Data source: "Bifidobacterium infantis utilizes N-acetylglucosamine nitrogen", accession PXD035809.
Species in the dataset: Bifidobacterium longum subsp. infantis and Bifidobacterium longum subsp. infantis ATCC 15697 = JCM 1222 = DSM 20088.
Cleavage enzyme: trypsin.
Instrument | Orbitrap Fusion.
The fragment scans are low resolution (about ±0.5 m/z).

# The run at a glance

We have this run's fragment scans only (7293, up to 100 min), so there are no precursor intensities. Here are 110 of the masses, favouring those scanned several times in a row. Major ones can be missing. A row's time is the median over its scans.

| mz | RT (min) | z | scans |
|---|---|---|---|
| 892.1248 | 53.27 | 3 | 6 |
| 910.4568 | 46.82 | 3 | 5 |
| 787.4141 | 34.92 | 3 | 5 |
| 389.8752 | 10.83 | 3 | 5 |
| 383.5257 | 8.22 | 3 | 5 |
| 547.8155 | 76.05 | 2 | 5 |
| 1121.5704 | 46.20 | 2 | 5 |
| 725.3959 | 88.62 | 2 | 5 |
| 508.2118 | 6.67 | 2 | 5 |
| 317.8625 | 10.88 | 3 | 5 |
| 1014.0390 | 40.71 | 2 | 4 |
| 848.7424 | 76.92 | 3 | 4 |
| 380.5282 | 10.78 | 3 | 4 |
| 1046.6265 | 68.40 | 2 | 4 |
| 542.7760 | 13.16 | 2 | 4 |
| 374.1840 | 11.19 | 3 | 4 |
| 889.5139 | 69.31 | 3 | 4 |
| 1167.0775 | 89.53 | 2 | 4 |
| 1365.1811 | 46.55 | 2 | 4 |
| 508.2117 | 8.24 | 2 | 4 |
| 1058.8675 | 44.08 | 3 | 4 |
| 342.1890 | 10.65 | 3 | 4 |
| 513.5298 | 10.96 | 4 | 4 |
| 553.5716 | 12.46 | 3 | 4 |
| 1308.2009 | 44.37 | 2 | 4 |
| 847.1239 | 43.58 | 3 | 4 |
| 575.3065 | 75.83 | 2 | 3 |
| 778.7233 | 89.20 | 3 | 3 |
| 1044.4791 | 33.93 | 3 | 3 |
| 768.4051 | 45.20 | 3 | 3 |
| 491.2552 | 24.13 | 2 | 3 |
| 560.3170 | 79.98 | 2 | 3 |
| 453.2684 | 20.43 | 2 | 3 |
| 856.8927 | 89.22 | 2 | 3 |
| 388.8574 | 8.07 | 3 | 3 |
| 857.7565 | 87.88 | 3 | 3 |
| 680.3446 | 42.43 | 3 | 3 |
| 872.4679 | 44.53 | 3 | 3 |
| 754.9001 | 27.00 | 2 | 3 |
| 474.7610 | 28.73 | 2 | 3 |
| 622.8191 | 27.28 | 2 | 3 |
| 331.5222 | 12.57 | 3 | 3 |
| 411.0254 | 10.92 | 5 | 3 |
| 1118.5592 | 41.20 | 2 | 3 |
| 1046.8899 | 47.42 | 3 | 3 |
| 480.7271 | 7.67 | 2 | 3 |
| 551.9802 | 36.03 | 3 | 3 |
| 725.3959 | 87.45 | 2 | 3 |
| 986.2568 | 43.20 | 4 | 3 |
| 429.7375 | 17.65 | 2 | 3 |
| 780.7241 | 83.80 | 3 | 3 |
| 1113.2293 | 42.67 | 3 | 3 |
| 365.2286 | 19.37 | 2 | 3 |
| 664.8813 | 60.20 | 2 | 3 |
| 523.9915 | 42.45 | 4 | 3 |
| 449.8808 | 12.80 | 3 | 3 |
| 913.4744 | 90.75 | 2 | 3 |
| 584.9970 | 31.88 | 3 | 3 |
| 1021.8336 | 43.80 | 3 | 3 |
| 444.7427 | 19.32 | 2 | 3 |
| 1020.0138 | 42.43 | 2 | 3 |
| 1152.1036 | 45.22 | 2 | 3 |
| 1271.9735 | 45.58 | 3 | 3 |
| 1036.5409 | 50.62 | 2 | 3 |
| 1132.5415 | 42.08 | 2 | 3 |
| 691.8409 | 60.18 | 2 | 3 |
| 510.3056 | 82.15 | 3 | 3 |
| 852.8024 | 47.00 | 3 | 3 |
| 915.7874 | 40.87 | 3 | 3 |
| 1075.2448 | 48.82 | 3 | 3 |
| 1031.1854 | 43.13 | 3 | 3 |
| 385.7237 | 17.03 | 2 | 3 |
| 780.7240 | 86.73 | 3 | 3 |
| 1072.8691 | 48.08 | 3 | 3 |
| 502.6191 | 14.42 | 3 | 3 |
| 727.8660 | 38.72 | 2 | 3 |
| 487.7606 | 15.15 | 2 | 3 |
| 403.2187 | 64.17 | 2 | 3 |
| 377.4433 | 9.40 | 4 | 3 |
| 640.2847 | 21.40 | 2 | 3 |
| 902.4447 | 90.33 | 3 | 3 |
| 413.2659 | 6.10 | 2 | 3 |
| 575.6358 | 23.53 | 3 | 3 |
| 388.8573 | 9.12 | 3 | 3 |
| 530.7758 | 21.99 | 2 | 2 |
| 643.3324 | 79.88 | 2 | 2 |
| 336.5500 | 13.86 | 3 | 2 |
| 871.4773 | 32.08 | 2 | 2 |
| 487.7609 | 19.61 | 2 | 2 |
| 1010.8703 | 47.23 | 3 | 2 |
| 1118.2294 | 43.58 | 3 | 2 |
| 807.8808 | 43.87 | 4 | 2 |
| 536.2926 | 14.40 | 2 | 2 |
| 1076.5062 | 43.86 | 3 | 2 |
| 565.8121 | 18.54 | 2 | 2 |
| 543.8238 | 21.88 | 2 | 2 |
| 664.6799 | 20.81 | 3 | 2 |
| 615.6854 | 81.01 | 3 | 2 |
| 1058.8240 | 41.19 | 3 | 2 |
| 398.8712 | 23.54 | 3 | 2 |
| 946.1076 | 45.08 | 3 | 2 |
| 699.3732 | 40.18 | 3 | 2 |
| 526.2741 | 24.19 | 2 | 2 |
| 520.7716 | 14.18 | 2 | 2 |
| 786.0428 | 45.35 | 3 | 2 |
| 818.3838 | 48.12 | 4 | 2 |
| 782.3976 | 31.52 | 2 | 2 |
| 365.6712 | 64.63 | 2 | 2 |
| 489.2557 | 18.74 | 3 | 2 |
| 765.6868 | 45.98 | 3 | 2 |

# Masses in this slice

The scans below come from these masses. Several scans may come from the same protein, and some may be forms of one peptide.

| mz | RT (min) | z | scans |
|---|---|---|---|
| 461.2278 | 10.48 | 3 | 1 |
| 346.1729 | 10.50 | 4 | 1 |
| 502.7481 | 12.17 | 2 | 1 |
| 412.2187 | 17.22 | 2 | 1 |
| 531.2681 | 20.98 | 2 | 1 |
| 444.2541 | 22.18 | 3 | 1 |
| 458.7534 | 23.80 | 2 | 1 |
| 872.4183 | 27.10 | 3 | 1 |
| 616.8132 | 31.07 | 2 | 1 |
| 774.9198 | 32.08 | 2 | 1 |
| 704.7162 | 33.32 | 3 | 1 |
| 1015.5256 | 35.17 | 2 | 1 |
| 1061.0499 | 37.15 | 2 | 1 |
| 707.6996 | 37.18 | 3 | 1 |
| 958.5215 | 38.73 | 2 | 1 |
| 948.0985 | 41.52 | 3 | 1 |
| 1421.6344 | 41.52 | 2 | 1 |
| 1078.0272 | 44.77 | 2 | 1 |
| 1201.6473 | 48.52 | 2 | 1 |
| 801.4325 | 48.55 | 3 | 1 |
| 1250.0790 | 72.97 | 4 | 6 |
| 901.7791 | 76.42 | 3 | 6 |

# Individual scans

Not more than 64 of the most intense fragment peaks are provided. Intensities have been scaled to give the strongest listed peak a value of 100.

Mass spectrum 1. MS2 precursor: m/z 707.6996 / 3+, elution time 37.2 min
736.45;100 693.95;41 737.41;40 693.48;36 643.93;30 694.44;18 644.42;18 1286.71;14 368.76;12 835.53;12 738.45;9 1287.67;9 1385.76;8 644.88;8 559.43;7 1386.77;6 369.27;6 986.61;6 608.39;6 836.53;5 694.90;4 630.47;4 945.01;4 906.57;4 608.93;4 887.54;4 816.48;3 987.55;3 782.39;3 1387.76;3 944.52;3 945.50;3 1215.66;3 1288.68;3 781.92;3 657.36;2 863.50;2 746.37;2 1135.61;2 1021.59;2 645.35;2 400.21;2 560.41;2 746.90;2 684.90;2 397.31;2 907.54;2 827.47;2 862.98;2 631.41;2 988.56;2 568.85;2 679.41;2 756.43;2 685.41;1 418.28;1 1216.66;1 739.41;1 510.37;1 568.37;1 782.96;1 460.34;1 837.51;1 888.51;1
Best candidate: IGFAAVAGEAVNDAVPELYSK (99%)
From: Trigger factor (tig, B7GSV7)
Annotated peaks: 397.31 y3, 510.37 y4, 736.45 y6, 368.76 y6(2+), 835.53 y7, 906.57 y8, 1021.59 y9, 1135.61 y10, 746.37 y14(2+), 781.92 y15(2+), 460.34 b5, 559.43 b6, 630.47 b7, 816.48 b9, 887.54 b10, 986.61 b11, 1215.66 b13, 608.39 b13(2+), 1286.71 b14, 643.93 b14(2+), 1385.76 b15, 693.48 b15(2+), 944.52 b19(2+), 560.41 b6 isotope, 631.41 b7 isotope, 737.41 y6 isotope, 836.53 y7 isotope, 888.51 b10 isotope, 907.54 y8 isotope, 987.55 b11 isotope, 1287.67 b14 isotope, 1386.77 b15 isotope

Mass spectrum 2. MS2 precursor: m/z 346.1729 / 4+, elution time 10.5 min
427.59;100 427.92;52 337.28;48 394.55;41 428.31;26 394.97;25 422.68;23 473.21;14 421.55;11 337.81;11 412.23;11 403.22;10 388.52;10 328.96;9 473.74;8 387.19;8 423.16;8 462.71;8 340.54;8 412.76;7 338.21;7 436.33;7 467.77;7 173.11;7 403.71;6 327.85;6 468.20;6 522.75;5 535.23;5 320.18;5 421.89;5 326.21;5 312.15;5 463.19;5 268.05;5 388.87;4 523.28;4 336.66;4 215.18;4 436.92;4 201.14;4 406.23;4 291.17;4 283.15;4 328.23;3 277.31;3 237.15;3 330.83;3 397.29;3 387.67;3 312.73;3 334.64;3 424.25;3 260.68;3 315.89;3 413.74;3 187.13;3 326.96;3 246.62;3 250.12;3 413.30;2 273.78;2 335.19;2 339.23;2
Best candidate: TVHVTATHEDGSK (99%)
From: Aconitate hydratase (Blon_0932, B7GQF2)
Annotated peaks: 291.17 y3, 406.23 y4, 535.23 y5, 387.19 y7(2+), 422.68 y8(2+), 473.21 y9(2+), 394.55 y11(3+), 427.59 y12(3+), 201.14 b2

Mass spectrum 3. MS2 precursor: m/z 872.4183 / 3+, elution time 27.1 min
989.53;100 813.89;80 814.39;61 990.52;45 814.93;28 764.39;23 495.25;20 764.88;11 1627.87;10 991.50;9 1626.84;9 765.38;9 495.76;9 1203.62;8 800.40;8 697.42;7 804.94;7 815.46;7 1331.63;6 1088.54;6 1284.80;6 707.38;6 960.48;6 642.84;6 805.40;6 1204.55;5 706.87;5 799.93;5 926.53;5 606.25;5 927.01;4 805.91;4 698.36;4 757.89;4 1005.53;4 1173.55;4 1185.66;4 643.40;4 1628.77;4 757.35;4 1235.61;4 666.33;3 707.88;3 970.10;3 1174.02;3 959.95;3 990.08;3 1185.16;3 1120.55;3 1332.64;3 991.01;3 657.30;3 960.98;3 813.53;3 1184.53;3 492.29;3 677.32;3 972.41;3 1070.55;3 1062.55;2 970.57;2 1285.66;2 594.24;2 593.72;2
Best candidate: IRPMAQPEFDVQDVPQSANDETK (99%)
From: Trigger factor (tig, B7GSV7)
Annotated peaks: 492.29 y4, 606.25 y5, 677.32 y6, 764.39 y7, 989.53 y9, 495.25 y9(2+), 1088.54 y10, 1203.62 y11, 1331.63 y12, 666.33 y12(2+), 959.95 y17(2+), 1173.55 y21(2+), 697.42 b6, 1185.66 b10, 1284.80 b11, 642.84 b11(2+), 1626.84 b14, 813.89 b14(2+), 926.53 b16(2+), 970.10 b17(2+), 1005.53 b18(2+), 1062.55 b19(2+), 1184.53 b21(2+), 698.36 b6 isotope, 1204.55 y11 isotope, 1285.66 b11 isotope, 1332.64 y12 isotope, 1627.87 b14 isotope

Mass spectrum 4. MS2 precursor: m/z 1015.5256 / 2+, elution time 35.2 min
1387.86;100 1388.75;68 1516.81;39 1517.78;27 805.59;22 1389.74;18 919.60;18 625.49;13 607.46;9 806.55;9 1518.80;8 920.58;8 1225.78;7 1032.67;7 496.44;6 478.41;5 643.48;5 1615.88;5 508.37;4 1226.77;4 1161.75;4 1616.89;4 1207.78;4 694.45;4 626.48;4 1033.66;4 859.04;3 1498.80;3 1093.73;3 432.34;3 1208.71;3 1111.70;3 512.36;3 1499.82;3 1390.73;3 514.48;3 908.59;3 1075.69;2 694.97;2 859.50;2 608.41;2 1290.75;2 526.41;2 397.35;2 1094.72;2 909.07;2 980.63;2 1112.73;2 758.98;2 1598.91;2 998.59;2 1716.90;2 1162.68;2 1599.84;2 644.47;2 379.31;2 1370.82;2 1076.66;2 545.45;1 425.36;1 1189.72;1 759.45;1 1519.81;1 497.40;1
Best candidate: LTVTVEPEELNPYLDAAR (99%)
From: Trigger factor (tig, B7GSV7)
Annotated peaks: 432.34 y4, 545.45 y5, 805.59 y7, 919.60 y8, 1032.67 y9, 1161.75 y10, 1290.75 y11, 1387.86 y12, 694.45 y12(2+), 1516.81 y13, 1615.88 y14, 859.04 y15(2+), 908.59 y16(2+), 514.48 b5, 643.48 b6, 998.59 b9, 1111.70 b10, 1225.78 b11, 1498.80 y13-H2O, 397.35 b4-H2O, 496.44 b5-H2O, 625.49 b6-H2O, 980.63 b9-H2O, 1093.73 b10-H2O, 1207.78 b11-H2O, 497.40 b5-H2O isotope, 644.47 b6 isotope, 806.55 y7 isotope, 920.58 y8 isotope, 1033.66 y9 isotope, 1112.73 b10 isotope, 1162.68 y10 isotope, 1226.77 b11 isotope, 1388.75 y12 isotope, 1517.78 y13 isotope, 1616.89 y14 isotope

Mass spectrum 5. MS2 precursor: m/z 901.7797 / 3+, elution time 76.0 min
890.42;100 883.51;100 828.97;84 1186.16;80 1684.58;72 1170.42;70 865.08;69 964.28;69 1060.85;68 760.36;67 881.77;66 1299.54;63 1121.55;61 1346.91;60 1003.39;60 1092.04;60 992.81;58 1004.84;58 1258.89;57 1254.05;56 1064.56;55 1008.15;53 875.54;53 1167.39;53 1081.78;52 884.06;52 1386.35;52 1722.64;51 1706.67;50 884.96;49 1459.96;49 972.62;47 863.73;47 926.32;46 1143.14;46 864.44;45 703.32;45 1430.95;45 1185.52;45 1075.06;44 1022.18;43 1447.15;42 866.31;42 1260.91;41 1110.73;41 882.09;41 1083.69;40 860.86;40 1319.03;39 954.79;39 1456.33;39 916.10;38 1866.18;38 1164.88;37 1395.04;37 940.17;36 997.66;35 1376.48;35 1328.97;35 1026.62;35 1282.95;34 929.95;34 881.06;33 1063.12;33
Best candidate: none found

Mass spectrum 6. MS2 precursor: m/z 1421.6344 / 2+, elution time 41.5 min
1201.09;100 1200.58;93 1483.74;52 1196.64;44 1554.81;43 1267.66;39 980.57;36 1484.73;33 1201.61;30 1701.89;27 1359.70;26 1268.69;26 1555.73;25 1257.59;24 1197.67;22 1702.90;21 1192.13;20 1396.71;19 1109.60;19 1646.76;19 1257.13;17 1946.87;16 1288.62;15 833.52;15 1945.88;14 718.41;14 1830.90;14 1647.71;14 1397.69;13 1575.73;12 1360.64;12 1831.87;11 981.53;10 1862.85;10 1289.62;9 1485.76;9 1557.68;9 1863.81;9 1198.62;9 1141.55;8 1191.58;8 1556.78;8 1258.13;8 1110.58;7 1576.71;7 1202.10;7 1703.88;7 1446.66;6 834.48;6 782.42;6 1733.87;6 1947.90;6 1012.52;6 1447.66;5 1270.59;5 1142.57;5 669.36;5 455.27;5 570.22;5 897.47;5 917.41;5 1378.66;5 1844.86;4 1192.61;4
Best candidate: AEELPELDDEFASEASEFDTLDELK (99%)
From: Trigger factor (tig, B7GSV7)
Annotated peaks: 718.41 y6, 833.52 y7, 980.57 y8, 1109.60 y9, 1196.64 y10, 1267.66 y11, 1396.71 y12, 1483.74 y13, 1554.81 y14, 1701.89 y15, 1830.90 y16, 1945.88 y17, 1200.58 y21(2+), 1257.13 y22(2+), 669.36 b6, 782.42 b7, 897.47 b8, 1012.52 b9, 1141.55 b10, 1288.62 b11, 1359.70 b12, 1446.66 b13, 1575.73 b14, 1646.76 b15, 1733.87 b16, 1862.85 b17, 1378.66 y12-H2O, 1191.58 y21-H2O(2+), 1270.59 b11-H2O, 1557.68 b14-H2O, 1844.86 b17-H2O, 834.48 y7 isotope, 981.53 y8 isotope, 1110.58 y9 isotope, 1142.57 b10 isotope, 1197.67 y10 isotope, 1268.69 y11 isotope, 1289.62 b11 isotope, 1360.64 b12 isotope, 1397.69 y12 isotope, 1447.66 b13 isotope, 1484.73 y13 isotope, 1555.73 y14 isotope, 1576.71 b14 isotope, 1647.71 b15 isotope, 1702.90 y15 isotope, 1831.87 y16 isotope, 1863.81 b17 isotope, 1946.87 y17 isotope

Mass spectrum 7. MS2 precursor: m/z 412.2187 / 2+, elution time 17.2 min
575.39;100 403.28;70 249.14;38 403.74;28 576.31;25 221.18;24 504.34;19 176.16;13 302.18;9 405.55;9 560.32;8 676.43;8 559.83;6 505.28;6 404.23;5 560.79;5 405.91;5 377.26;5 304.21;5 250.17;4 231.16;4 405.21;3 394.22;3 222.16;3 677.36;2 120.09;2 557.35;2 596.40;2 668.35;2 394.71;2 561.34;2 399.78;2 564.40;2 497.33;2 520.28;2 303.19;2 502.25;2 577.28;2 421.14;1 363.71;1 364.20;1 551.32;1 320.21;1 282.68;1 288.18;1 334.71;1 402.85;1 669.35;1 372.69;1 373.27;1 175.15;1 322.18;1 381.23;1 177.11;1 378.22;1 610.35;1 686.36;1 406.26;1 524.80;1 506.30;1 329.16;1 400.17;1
Best candidate: FTATVER (99%)
From: Trigger factor (tig, B7GSV7)
Annotated peaks: 304.21 y2, 504.34 y4, 575.39 y5, 676.43 y6, 249.14 b2, 557.35 y5-H2O, 231.16 b2-H2O, 302.18 b3-H2O, 221.18 a2, 505.28 y4 isotope, 576.31 y5 isotope, 677.36 y6 isotope

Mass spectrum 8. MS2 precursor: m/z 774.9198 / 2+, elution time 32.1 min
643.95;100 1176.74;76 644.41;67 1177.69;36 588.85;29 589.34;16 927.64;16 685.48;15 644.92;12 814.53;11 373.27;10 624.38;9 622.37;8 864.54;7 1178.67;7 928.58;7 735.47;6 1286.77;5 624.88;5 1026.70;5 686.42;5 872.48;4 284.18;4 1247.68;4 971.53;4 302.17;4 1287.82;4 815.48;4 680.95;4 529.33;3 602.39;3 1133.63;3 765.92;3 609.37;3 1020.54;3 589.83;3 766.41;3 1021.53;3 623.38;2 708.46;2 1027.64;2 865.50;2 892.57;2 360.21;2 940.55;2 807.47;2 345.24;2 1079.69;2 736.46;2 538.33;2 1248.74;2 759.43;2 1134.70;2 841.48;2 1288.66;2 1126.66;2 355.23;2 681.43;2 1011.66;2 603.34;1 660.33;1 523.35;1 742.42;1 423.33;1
Best candidate: TSLAPGSQVVADYLK (99%)
From: Aconitate hydratase (Blon_0932, B7GQF2)
Annotated peaks: 423.33 y3, 538.33 y4, 609.37 y5, 708.46 y6, 807.47 y7, 1079.69 y10, 1176.74 y11, 588.85 y11(2+), 1247.68 y12, 624.38 y12(2+), 680.95 y13(2+), 302.17 b3, 373.27 b4, 742.42 b8, 841.48 b9, 940.55 b10, 1011.66 b11, 1126.66 b12, 284.18 b3-H2O, 345.24 a4, 765.92 precursor-H2O(2+), 1177.69 y11 isotope, 1248.74 y12 isotope

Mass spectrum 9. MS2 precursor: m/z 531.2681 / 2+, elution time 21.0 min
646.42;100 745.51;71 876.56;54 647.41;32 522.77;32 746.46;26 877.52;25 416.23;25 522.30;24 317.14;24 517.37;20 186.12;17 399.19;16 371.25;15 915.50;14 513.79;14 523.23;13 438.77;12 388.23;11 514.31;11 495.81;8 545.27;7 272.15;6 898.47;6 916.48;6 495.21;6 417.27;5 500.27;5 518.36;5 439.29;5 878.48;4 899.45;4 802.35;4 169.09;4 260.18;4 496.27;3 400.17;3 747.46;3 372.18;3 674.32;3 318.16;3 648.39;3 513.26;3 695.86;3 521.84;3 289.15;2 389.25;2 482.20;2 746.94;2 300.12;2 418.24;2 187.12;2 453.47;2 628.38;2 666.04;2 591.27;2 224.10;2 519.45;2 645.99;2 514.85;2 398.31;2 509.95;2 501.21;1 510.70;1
Best candidate: ANMVEEQLK (99%)
From: Trigger factor (tig, B7GSV7)
Annotated peaks: 260.18 y2, 388.23 y3, 517.37 y4, 646.42 y5, 745.51 y6, 876.56 y7, 438.77 y7(2+), 495.81 y8(2+), 186.12 b2, 317.14 b3, 416.23 b4, 545.27 b5, 674.32 b6, 802.35 b7, 915.50 b8, 371.25 y3-NH3, 500.27 y4-NH3, 628.38 y5-H2O, 169.09 b2-NH3, 300.12 b3-NH3, 399.19 b4-NH3, 898.47 b8-NH3, 289.15 a3, 522.30 precursor-H2O(2+), 372.18 y3-NH3 isotope, 389.25 y3 isotope, 400.17 b4-NH3 isotope, 417.27 b4 isotope, 501.21 y4-NH3 isotope, 518.36 y4 isotope, 647.41 y5 isotope, 746.46 y6 isotope, 877.52 y7 isotope, 899.45 b8-NH3 isotope, 916.48 b8 isotope

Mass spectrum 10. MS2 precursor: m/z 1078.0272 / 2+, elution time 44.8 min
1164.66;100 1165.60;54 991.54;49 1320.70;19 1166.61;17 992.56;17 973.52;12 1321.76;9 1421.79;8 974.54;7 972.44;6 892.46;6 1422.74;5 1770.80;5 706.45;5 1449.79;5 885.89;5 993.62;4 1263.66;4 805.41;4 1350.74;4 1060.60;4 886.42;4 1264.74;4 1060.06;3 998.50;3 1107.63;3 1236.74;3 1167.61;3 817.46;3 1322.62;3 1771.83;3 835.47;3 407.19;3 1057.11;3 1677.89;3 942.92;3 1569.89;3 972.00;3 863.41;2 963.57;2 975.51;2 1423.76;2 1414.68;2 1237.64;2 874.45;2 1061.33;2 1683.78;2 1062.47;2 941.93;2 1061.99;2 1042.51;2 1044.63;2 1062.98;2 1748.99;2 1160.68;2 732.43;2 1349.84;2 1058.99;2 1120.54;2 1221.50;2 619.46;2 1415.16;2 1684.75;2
Best candidate: VIMQDFTGVPC[+45.9877]IVDLATMR (90%)
From: Aconitate hydratase (Blon_0932, B7GQF2)
Annotated peaks: 407.19 y3, 805.41 y7, 1164.66 y10, 1263.66 y11, 1320.70 y12, 1683.78 y15, 972.00 y17(2+), 835.47 b7, 892.46 b8, 991.54 b9, 1237.64 b11, 1350.74 b12, 1449.79 b13, 1677.89 b15, 1748.99 b16, 817.46 b7-H2O, 874.45 b8-H2O, 973.52 b9-H2O, 1060.60 a10, 992.56 b9 isotope, 1165.60 y10 isotope, 1264.74 y11 isotope, 1321.76 y12 isotope, 1684.75 y15 isotope

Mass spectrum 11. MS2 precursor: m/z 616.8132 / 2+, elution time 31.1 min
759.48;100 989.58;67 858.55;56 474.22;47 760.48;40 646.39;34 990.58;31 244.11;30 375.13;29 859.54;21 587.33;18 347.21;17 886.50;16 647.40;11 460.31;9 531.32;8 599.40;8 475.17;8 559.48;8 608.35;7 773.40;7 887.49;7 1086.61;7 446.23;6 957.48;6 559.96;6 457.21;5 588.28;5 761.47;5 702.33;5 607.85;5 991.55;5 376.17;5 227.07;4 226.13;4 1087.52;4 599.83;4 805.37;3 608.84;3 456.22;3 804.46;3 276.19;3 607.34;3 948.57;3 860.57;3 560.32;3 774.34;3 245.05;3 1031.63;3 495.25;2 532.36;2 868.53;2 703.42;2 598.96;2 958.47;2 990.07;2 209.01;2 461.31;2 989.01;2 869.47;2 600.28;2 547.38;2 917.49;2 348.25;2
Best candidate: DQMVLDALAEK (99%)
From: Trigger factor (tig, B7GSV7)
Annotated peaks: 276.19 y2, 460.31 y4, 531.32 y5, 646.39 y6, 759.48 y7, 858.55 y8, 989.58 y9, 244.11 b2, 375.13 b3, 474.22 b4, 587.33 b5, 702.33 b6, 773.40 b7, 886.50 b8, 957.48 b9, 1086.61 b10, 226.13 b2-H2O, 227.07 b2-NH3, 456.22 b4-H2O, 457.21 b4-NH3, 868.53 b8-H2O, 446.23 a4, 347.21 y3 or a3, 607.85 precursor-H2O(2+), 376.17 b3 isotope, 461.31 y4 isotope, 475.17 b4 isotope, 532.36 y5 isotope, 588.28 b5 isotope, 647.40 y6 isotope, 703.42 b6 isotope, 760.48 y7 isotope, 774.34 b7 isotope, 859.54 y8 isotope, 887.49 b8 isotope, 958.47 b9 isotope, 1087.52 b10 isotope

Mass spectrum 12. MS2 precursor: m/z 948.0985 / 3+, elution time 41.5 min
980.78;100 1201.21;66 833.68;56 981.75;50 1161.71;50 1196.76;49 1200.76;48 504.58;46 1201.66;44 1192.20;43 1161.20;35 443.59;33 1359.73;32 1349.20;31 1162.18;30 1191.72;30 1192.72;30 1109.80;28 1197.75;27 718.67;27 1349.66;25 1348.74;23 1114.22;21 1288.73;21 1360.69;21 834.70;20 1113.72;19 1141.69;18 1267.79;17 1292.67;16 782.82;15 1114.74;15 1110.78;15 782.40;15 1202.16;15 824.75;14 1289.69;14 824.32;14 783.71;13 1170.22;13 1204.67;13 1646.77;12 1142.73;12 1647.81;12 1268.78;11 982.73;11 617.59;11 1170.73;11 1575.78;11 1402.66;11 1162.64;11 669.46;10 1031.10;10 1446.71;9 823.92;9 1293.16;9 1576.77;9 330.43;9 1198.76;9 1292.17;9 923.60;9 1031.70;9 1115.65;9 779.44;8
The same neutral mass as scan 6, in a different charge state and at about the same time. Recurring here: that scan's b14, y6, y7, y8, y9, y10, y11 and y21(2+).
Best candidate: AEELPELDDEFASEASEFDTLDELK (90%)
From: Trigger factor (tig, B7GSV7)
Annotated peaks: 504.58 y4, 617.59 y5, 718.67 y6, 833.68 y7, 980.78 y8, 1109.80 y9, 1196.76 y10, 1267.79 y11, 1031.10 y18(2+), 1200.76 y21(2+), 330.43 b3, 443.59 b4, 669.46 b6, 1141.69 b10, 1288.73 b11, 1359.73 b12, 1575.78 b14, 824.32 b15(2+), 1170.22 b21(2+), 1292.17 b23(2+), 1348.74 b24(2+), 1161.20 b21-H2O(2+), 1113.72 b20(2+) or a10, 834.70 y7 isotope, 981.75 y8 isotope, 1110.78 y9 isotope, 1142.73 b10 isotope, 1197.75 y10 isotope, 1268.78 y11 isotope, 1289.69 b11 isotope, 1360.69 b12 isotope, 1576.77 b14 isotope

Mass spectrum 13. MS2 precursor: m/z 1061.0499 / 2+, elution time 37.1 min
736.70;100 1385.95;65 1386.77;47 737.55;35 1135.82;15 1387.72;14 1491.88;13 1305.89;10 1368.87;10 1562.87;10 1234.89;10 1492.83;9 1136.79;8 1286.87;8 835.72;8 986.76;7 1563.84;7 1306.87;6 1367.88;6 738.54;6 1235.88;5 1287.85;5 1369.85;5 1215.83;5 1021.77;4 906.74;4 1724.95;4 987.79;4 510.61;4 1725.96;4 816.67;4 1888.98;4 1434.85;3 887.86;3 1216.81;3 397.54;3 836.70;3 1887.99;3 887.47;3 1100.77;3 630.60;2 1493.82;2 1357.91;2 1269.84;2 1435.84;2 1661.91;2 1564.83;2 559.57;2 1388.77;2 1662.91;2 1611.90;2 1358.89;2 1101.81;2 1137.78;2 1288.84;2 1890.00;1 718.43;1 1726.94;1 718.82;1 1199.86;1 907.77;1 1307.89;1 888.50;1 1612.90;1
The same neutral mass as scan 1, in a different charge state and at about the same time. The peaks in common include that scan's b15, y3, y4, y6, y7, y8, y9 and y10.
Best candidate: IGFAAVAGEAVNDAVPELYSK (99%)
From: Trigger factor (tig, B7GSV7)
Annotated peaks: 397.54 y3, 510.61 y4, 736.70 y6, 835.72 y7, 906.74 y8, 1021.77 y9, 1135.82 y10, 1234.89 y11, 1305.89 y12, 1434.85 y13, 1491.88 y14, 1562.87 y15, 559.57 b6, 630.60 b7, 816.67 b9, 887.86 b10, 986.76 b11, 1100.77 b12, 1215.83 b13, 1286.87 b14, 1385.95 b15, 1269.84 b14-NH3, 1367.88 b15-H2O, 1368.87 b15-NH3, 1357.91 a15, 737.55 y6 isotope, 836.70 y7 isotope, 907.77 y8 isotope, 987.79 b11 isotope, 1101.81 b12 isotope, 1136.79 y10 isotope, 1235.88 y11 isotope, 1306.87 y12 isotope, 1369.85 b15-NH3 isotope, 1386.77 b15 isotope, 1435.84 y13 isotope, 1492.83 y14 isotope, 1563.84 y15 isotope

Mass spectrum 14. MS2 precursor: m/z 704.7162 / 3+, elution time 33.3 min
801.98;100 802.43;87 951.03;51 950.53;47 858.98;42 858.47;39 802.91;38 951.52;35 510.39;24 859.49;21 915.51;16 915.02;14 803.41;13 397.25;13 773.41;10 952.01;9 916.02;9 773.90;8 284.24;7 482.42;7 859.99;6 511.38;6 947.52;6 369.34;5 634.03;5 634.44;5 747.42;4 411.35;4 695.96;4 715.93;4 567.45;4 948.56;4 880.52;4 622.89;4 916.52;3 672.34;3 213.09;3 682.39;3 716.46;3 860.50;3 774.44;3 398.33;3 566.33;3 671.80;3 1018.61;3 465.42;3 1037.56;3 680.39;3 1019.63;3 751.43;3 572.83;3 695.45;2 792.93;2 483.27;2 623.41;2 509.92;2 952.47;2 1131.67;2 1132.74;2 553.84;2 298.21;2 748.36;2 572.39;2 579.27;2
Best candidate: VLALLGDSVTTDHISPAGAFK (90%)
From: Aconitate hydratase (Blon_0932, B7GQF2)
Annotated peaks: 622.89 y12(2+), 672.34 y13(2+), 715.93 y14(2+), 801.98 y16(2+), 858.47 y17(2+), 915.02 y18(2+), 950.53 y19(2+), 213.09 b2, 284.24 b3, 397.25 b4, 510.39 b5, 567.45 b6, 682.39 b7, 751.43 b8-H2O, 773.41 y15(2+) or y8-NH3, 398.33 b4 isotope, 511.38 b5 isotope

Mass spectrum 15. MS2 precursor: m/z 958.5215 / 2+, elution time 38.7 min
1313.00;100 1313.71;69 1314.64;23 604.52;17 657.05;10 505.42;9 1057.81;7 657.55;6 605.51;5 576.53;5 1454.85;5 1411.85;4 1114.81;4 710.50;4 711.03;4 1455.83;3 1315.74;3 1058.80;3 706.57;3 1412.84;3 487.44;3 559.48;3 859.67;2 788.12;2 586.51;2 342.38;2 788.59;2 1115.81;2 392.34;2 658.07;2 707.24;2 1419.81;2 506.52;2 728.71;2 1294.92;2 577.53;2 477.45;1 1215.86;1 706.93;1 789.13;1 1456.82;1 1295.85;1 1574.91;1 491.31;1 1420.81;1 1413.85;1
Best candidate: ELVYVPTGPMTNIAAALR (90%)
From: Inosine/uridine-preferring nucleoside hydrolase (Blon_2007, B7GUC8)
Annotated peaks: 728.71 y7, 1057.81 y10, 1114.81 y11, 1313.00 y13, 657.05 y13(2+), 1411.85 y14, 706.57 y14(2+), 788.12 y15(2+), 505.42 b4, 604.52 b5, 859.67 b8, 1294.92 y13-H2O, 487.44 b4-H2O, 586.51 b5-H2O, 576.53 a5, 506.52 b4 isotope, 605.51 b5 isotope, 1058.80 y10 isotope, 1115.81 y11 isotope, 1412.84 y14 isotope

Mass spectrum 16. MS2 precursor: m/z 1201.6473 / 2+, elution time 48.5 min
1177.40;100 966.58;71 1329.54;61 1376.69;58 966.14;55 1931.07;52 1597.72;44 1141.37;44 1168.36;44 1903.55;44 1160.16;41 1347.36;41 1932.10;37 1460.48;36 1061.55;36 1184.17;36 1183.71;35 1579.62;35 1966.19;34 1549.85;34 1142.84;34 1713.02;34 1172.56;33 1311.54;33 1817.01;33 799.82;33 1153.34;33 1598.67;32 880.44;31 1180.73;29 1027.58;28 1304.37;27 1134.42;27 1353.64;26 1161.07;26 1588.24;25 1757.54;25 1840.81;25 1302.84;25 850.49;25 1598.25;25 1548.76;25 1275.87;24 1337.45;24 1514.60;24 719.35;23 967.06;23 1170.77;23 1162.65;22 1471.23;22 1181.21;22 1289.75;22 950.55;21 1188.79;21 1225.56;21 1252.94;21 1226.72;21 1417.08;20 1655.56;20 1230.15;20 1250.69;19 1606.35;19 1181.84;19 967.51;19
Best candidate: LTGSIPEGVTATDVVLTITDMLR (90%)
From: Aconitate hydratase (Blon_0932, B7GQF2)
Annotated peaks: 1061.55 y9, 1275.87 y11, 1376.69 y12, 1548.76 y14, 1931.07 y18, 966.14 y18(2+), 1932.10 y18 isotope

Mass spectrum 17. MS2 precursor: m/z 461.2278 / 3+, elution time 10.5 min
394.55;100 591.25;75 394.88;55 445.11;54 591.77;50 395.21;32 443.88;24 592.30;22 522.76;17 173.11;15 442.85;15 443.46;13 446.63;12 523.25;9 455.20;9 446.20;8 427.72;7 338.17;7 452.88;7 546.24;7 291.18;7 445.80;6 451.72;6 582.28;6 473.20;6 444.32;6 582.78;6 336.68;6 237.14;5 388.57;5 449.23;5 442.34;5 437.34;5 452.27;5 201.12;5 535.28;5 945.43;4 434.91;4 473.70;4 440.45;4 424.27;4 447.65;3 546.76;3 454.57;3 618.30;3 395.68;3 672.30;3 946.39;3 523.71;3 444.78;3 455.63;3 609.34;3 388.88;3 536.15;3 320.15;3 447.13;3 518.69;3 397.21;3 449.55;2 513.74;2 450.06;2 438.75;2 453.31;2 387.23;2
The same neutral mass as scan 2, in a different charge state and at about the same time. Recurring here: that scan's b2, y3, y5, y7(2+), y9(2+) and y11(3+).
Best candidate: TVHVTATHEDGSK (99%)
From: Aconitate hydratase (Blon_0932, B7GQF2)
Annotated peaks: 291.18 y3, 535.28 y5, 672.30 y6, 336.68 y6(2+), 387.23 y7(2+), 945.43 y9, 473.20 y9(2+), 522.76 y10(2+), 591.25 y11(2+), 394.55 y11(3+), 201.12 b2, 338.17 b3, 437.34 b4, 609.34 b6, 424.27 b8(2+), 618.30 b12(2+), 173.11 a2, 455.20 precursor-H2O(3+), 946.39 y9 isotope

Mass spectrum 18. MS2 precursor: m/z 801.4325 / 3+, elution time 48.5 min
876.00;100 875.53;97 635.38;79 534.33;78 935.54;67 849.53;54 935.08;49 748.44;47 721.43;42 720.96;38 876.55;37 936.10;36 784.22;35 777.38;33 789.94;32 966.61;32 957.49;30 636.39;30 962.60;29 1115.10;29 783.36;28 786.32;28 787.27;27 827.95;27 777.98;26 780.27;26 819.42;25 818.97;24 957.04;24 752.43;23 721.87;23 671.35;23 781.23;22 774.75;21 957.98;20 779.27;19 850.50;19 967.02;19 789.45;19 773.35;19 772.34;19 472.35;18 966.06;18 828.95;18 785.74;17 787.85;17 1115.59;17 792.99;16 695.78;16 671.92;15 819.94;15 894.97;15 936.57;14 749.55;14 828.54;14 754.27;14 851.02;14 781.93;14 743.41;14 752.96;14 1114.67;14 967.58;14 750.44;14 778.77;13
Best candidate: LTGSIPEGVTATDVVLTITDMLR (90%)
From: Aconitate hydratase (Blon_0932, B7GQF2)
Annotated peaks: 534.33 y4, 635.38 y5, 748.44 y6, 849.53 y7, 962.60 y8, 966.06 y18(2+), 472.35 b5, 671.35 b14(2+), 720.96 b15(2+), 777.38 b16(2+), 827.95 b17(2+), 935.08 b19(2+), 1114.67 b22(2+), 875.53 b18-H2O(2+), 636.39 y5 isotope, 749.55 y6 isotope, 850.50 y7 isotope

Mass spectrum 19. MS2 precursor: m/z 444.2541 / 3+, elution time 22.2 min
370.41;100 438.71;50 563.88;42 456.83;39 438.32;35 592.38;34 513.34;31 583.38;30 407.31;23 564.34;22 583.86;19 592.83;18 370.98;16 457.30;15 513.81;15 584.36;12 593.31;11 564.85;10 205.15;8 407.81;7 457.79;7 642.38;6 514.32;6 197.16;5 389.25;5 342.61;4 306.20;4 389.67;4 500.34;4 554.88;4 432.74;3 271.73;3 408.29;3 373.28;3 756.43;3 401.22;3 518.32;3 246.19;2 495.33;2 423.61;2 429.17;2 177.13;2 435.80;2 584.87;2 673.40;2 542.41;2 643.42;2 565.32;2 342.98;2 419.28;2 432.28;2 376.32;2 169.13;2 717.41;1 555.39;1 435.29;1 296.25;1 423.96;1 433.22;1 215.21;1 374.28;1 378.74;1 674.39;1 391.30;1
Best candidate: FGTLVGVDRPAAK (99%)
From: Trigger factor (tig, B7GSV7)
Annotated peaks: 756.43 y7, 407.31 y8(2+), 456.83 y9(2+), 513.34 y10(2+), 563.88 y11(2+), 592.38 y12(2+), 205.15 b2, 306.20 b3, 518.32 b5, 401.22 b4-H2O, 500.34 b5-H2O, 177.13 a2, 438.32 precursor-H2O(3+)

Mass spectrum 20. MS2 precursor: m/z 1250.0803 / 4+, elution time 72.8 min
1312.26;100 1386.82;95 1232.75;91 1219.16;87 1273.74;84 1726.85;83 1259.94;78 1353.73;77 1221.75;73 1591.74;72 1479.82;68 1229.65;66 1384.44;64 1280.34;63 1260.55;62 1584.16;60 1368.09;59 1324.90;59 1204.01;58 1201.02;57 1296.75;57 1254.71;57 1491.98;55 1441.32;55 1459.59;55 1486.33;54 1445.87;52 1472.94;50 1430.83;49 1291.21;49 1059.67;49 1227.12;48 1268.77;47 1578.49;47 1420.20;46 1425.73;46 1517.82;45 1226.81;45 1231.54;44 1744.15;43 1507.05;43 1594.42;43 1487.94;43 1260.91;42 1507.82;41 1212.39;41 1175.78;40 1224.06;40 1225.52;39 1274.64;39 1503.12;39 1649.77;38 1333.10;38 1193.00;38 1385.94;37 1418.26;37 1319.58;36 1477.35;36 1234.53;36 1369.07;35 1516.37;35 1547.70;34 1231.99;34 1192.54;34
Best candidate: no peptide assigned

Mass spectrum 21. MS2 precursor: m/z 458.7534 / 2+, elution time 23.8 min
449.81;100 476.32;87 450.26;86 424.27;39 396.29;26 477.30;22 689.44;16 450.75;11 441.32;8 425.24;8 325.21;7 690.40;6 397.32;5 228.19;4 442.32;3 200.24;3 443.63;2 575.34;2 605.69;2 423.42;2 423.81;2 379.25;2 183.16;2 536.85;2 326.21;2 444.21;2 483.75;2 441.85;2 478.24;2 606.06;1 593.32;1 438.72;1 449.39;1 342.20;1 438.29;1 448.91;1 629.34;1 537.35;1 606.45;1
Best candidate: QVNVPGFR (99%)
From: Trigger factor (tig, B7GSV7)
Annotated peaks: 476.32 y4, 575.34 y5, 689.44 y6, 228.19 b2, 441.32 b4, 325.21 b3-NH3, 423.42 b4-H2O, 424.27 b4-NH3, 200.24 a2, 449.81 precursor-H2O(2+), 425.24 b4-NH3 isotope, 477.30 y4 isotope, 690.40 y6 isotope

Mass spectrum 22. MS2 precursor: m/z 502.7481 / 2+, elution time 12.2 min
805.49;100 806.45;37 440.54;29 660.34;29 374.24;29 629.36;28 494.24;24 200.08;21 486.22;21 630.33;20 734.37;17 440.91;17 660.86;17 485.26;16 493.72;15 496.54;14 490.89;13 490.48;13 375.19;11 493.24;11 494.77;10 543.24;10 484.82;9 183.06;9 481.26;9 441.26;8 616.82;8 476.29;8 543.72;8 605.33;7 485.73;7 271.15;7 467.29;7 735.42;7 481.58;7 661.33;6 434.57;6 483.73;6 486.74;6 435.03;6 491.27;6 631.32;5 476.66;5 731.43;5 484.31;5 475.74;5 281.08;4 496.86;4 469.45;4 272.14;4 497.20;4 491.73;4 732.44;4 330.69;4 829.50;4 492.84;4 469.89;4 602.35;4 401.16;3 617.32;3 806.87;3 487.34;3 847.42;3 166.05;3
Best candidate: AQAEETVEK (99%)
From: Trigger factor (tig, B7GSV7)
Annotated peaks: 375.19 y3, 476.29 y4, 605.33 y5, 734.37 y6, 805.49 y7, 467.29 y8(2+), 200.08 b2, 271.15 b3, 183.06 b2-NH3, 493.72 precursor-H2O(2+), 735.42 y6 isotope, 806.45 y7 isotope

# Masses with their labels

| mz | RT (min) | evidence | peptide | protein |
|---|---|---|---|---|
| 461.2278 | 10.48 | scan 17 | TVHVTATHEDGSK | Aconitate hydratase (B7GQF2) |
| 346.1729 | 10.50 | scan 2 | TVHVTATHEDGSK | Aconitate hydratase (B7GQF2) |
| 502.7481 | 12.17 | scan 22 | AQAEETVEK | tig |
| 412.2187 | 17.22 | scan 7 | FTATVER | tig |
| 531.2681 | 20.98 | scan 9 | ANMVEEQLK | tig |
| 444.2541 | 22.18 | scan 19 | FGTLVGVDRPAAK | tig |
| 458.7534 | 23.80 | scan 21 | QVNVPGFR | tig |
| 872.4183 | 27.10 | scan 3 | IRPMAQPEFDVQDVPQSANDETK | tig |
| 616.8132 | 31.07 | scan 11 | DQMVLDALAEK | tig |
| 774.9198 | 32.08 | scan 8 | TSLAPGSQVVADYLK | Aconitate hydratase (B7GQF2) |
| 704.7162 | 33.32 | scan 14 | VLALLGDSVTTDHISPAGAFK | Aconitate hydratase (B7GQF2) |
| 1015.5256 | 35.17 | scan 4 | LTVTVEPEELNPYLDAAR | tig |
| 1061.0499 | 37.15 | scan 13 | IGFAAVAGEAVNDAVPELYSK | tig |
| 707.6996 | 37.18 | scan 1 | IGFAAVAGEAVNDAVPELYSK | tig |
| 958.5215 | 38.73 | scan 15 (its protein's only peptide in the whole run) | ELVYVPTGPMTNIAAALR | Inosine/uridine-preferring nucleoside hydrolase (B7GUC8) (rests on one peptide) |
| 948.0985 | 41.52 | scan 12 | AEELPELDDEFASEASEFDTLDELK | tig |
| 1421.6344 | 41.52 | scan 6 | AEELPELDDEFASEASEFDTLDELK | tig |
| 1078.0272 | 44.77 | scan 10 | VIMQDFTGVPC[+45.9877]IVDLATMR | Aconitate hydratase (B7GQF2) |
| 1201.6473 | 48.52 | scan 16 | LTGSIPEGVTATDVVLTITDMLR | Aconitate hydratase (B7GQF2) |
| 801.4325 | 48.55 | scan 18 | LTGSIPEGVTATDVVLTITDMLR | Aconitate hydratase (B7GQF2) |
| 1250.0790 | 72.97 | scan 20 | unlabelled | - |
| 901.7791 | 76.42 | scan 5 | unlabelled | - |

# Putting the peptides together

- Scans 1, 3, 4, 6, 7, 9, 11, 12, 13, 19, 21 and 22: 10 peptides of Trigger factor (tig, B7GSV7). These scans cover residues 15-32, 38-45, 58-78, 85-107, 110-116, 153-165, 241-265, 306-314, 329-337 and 341-351 of its 459 residues.
- Scans 2, 8, 10, 14, 16, 17 and 18: 5 peptides of Aconitate hydratase (Blon_0932, B7GQF2). These scans cover residues 80-98, 249-271, 466-480, 664-684 and 854-866 of its 899 residues.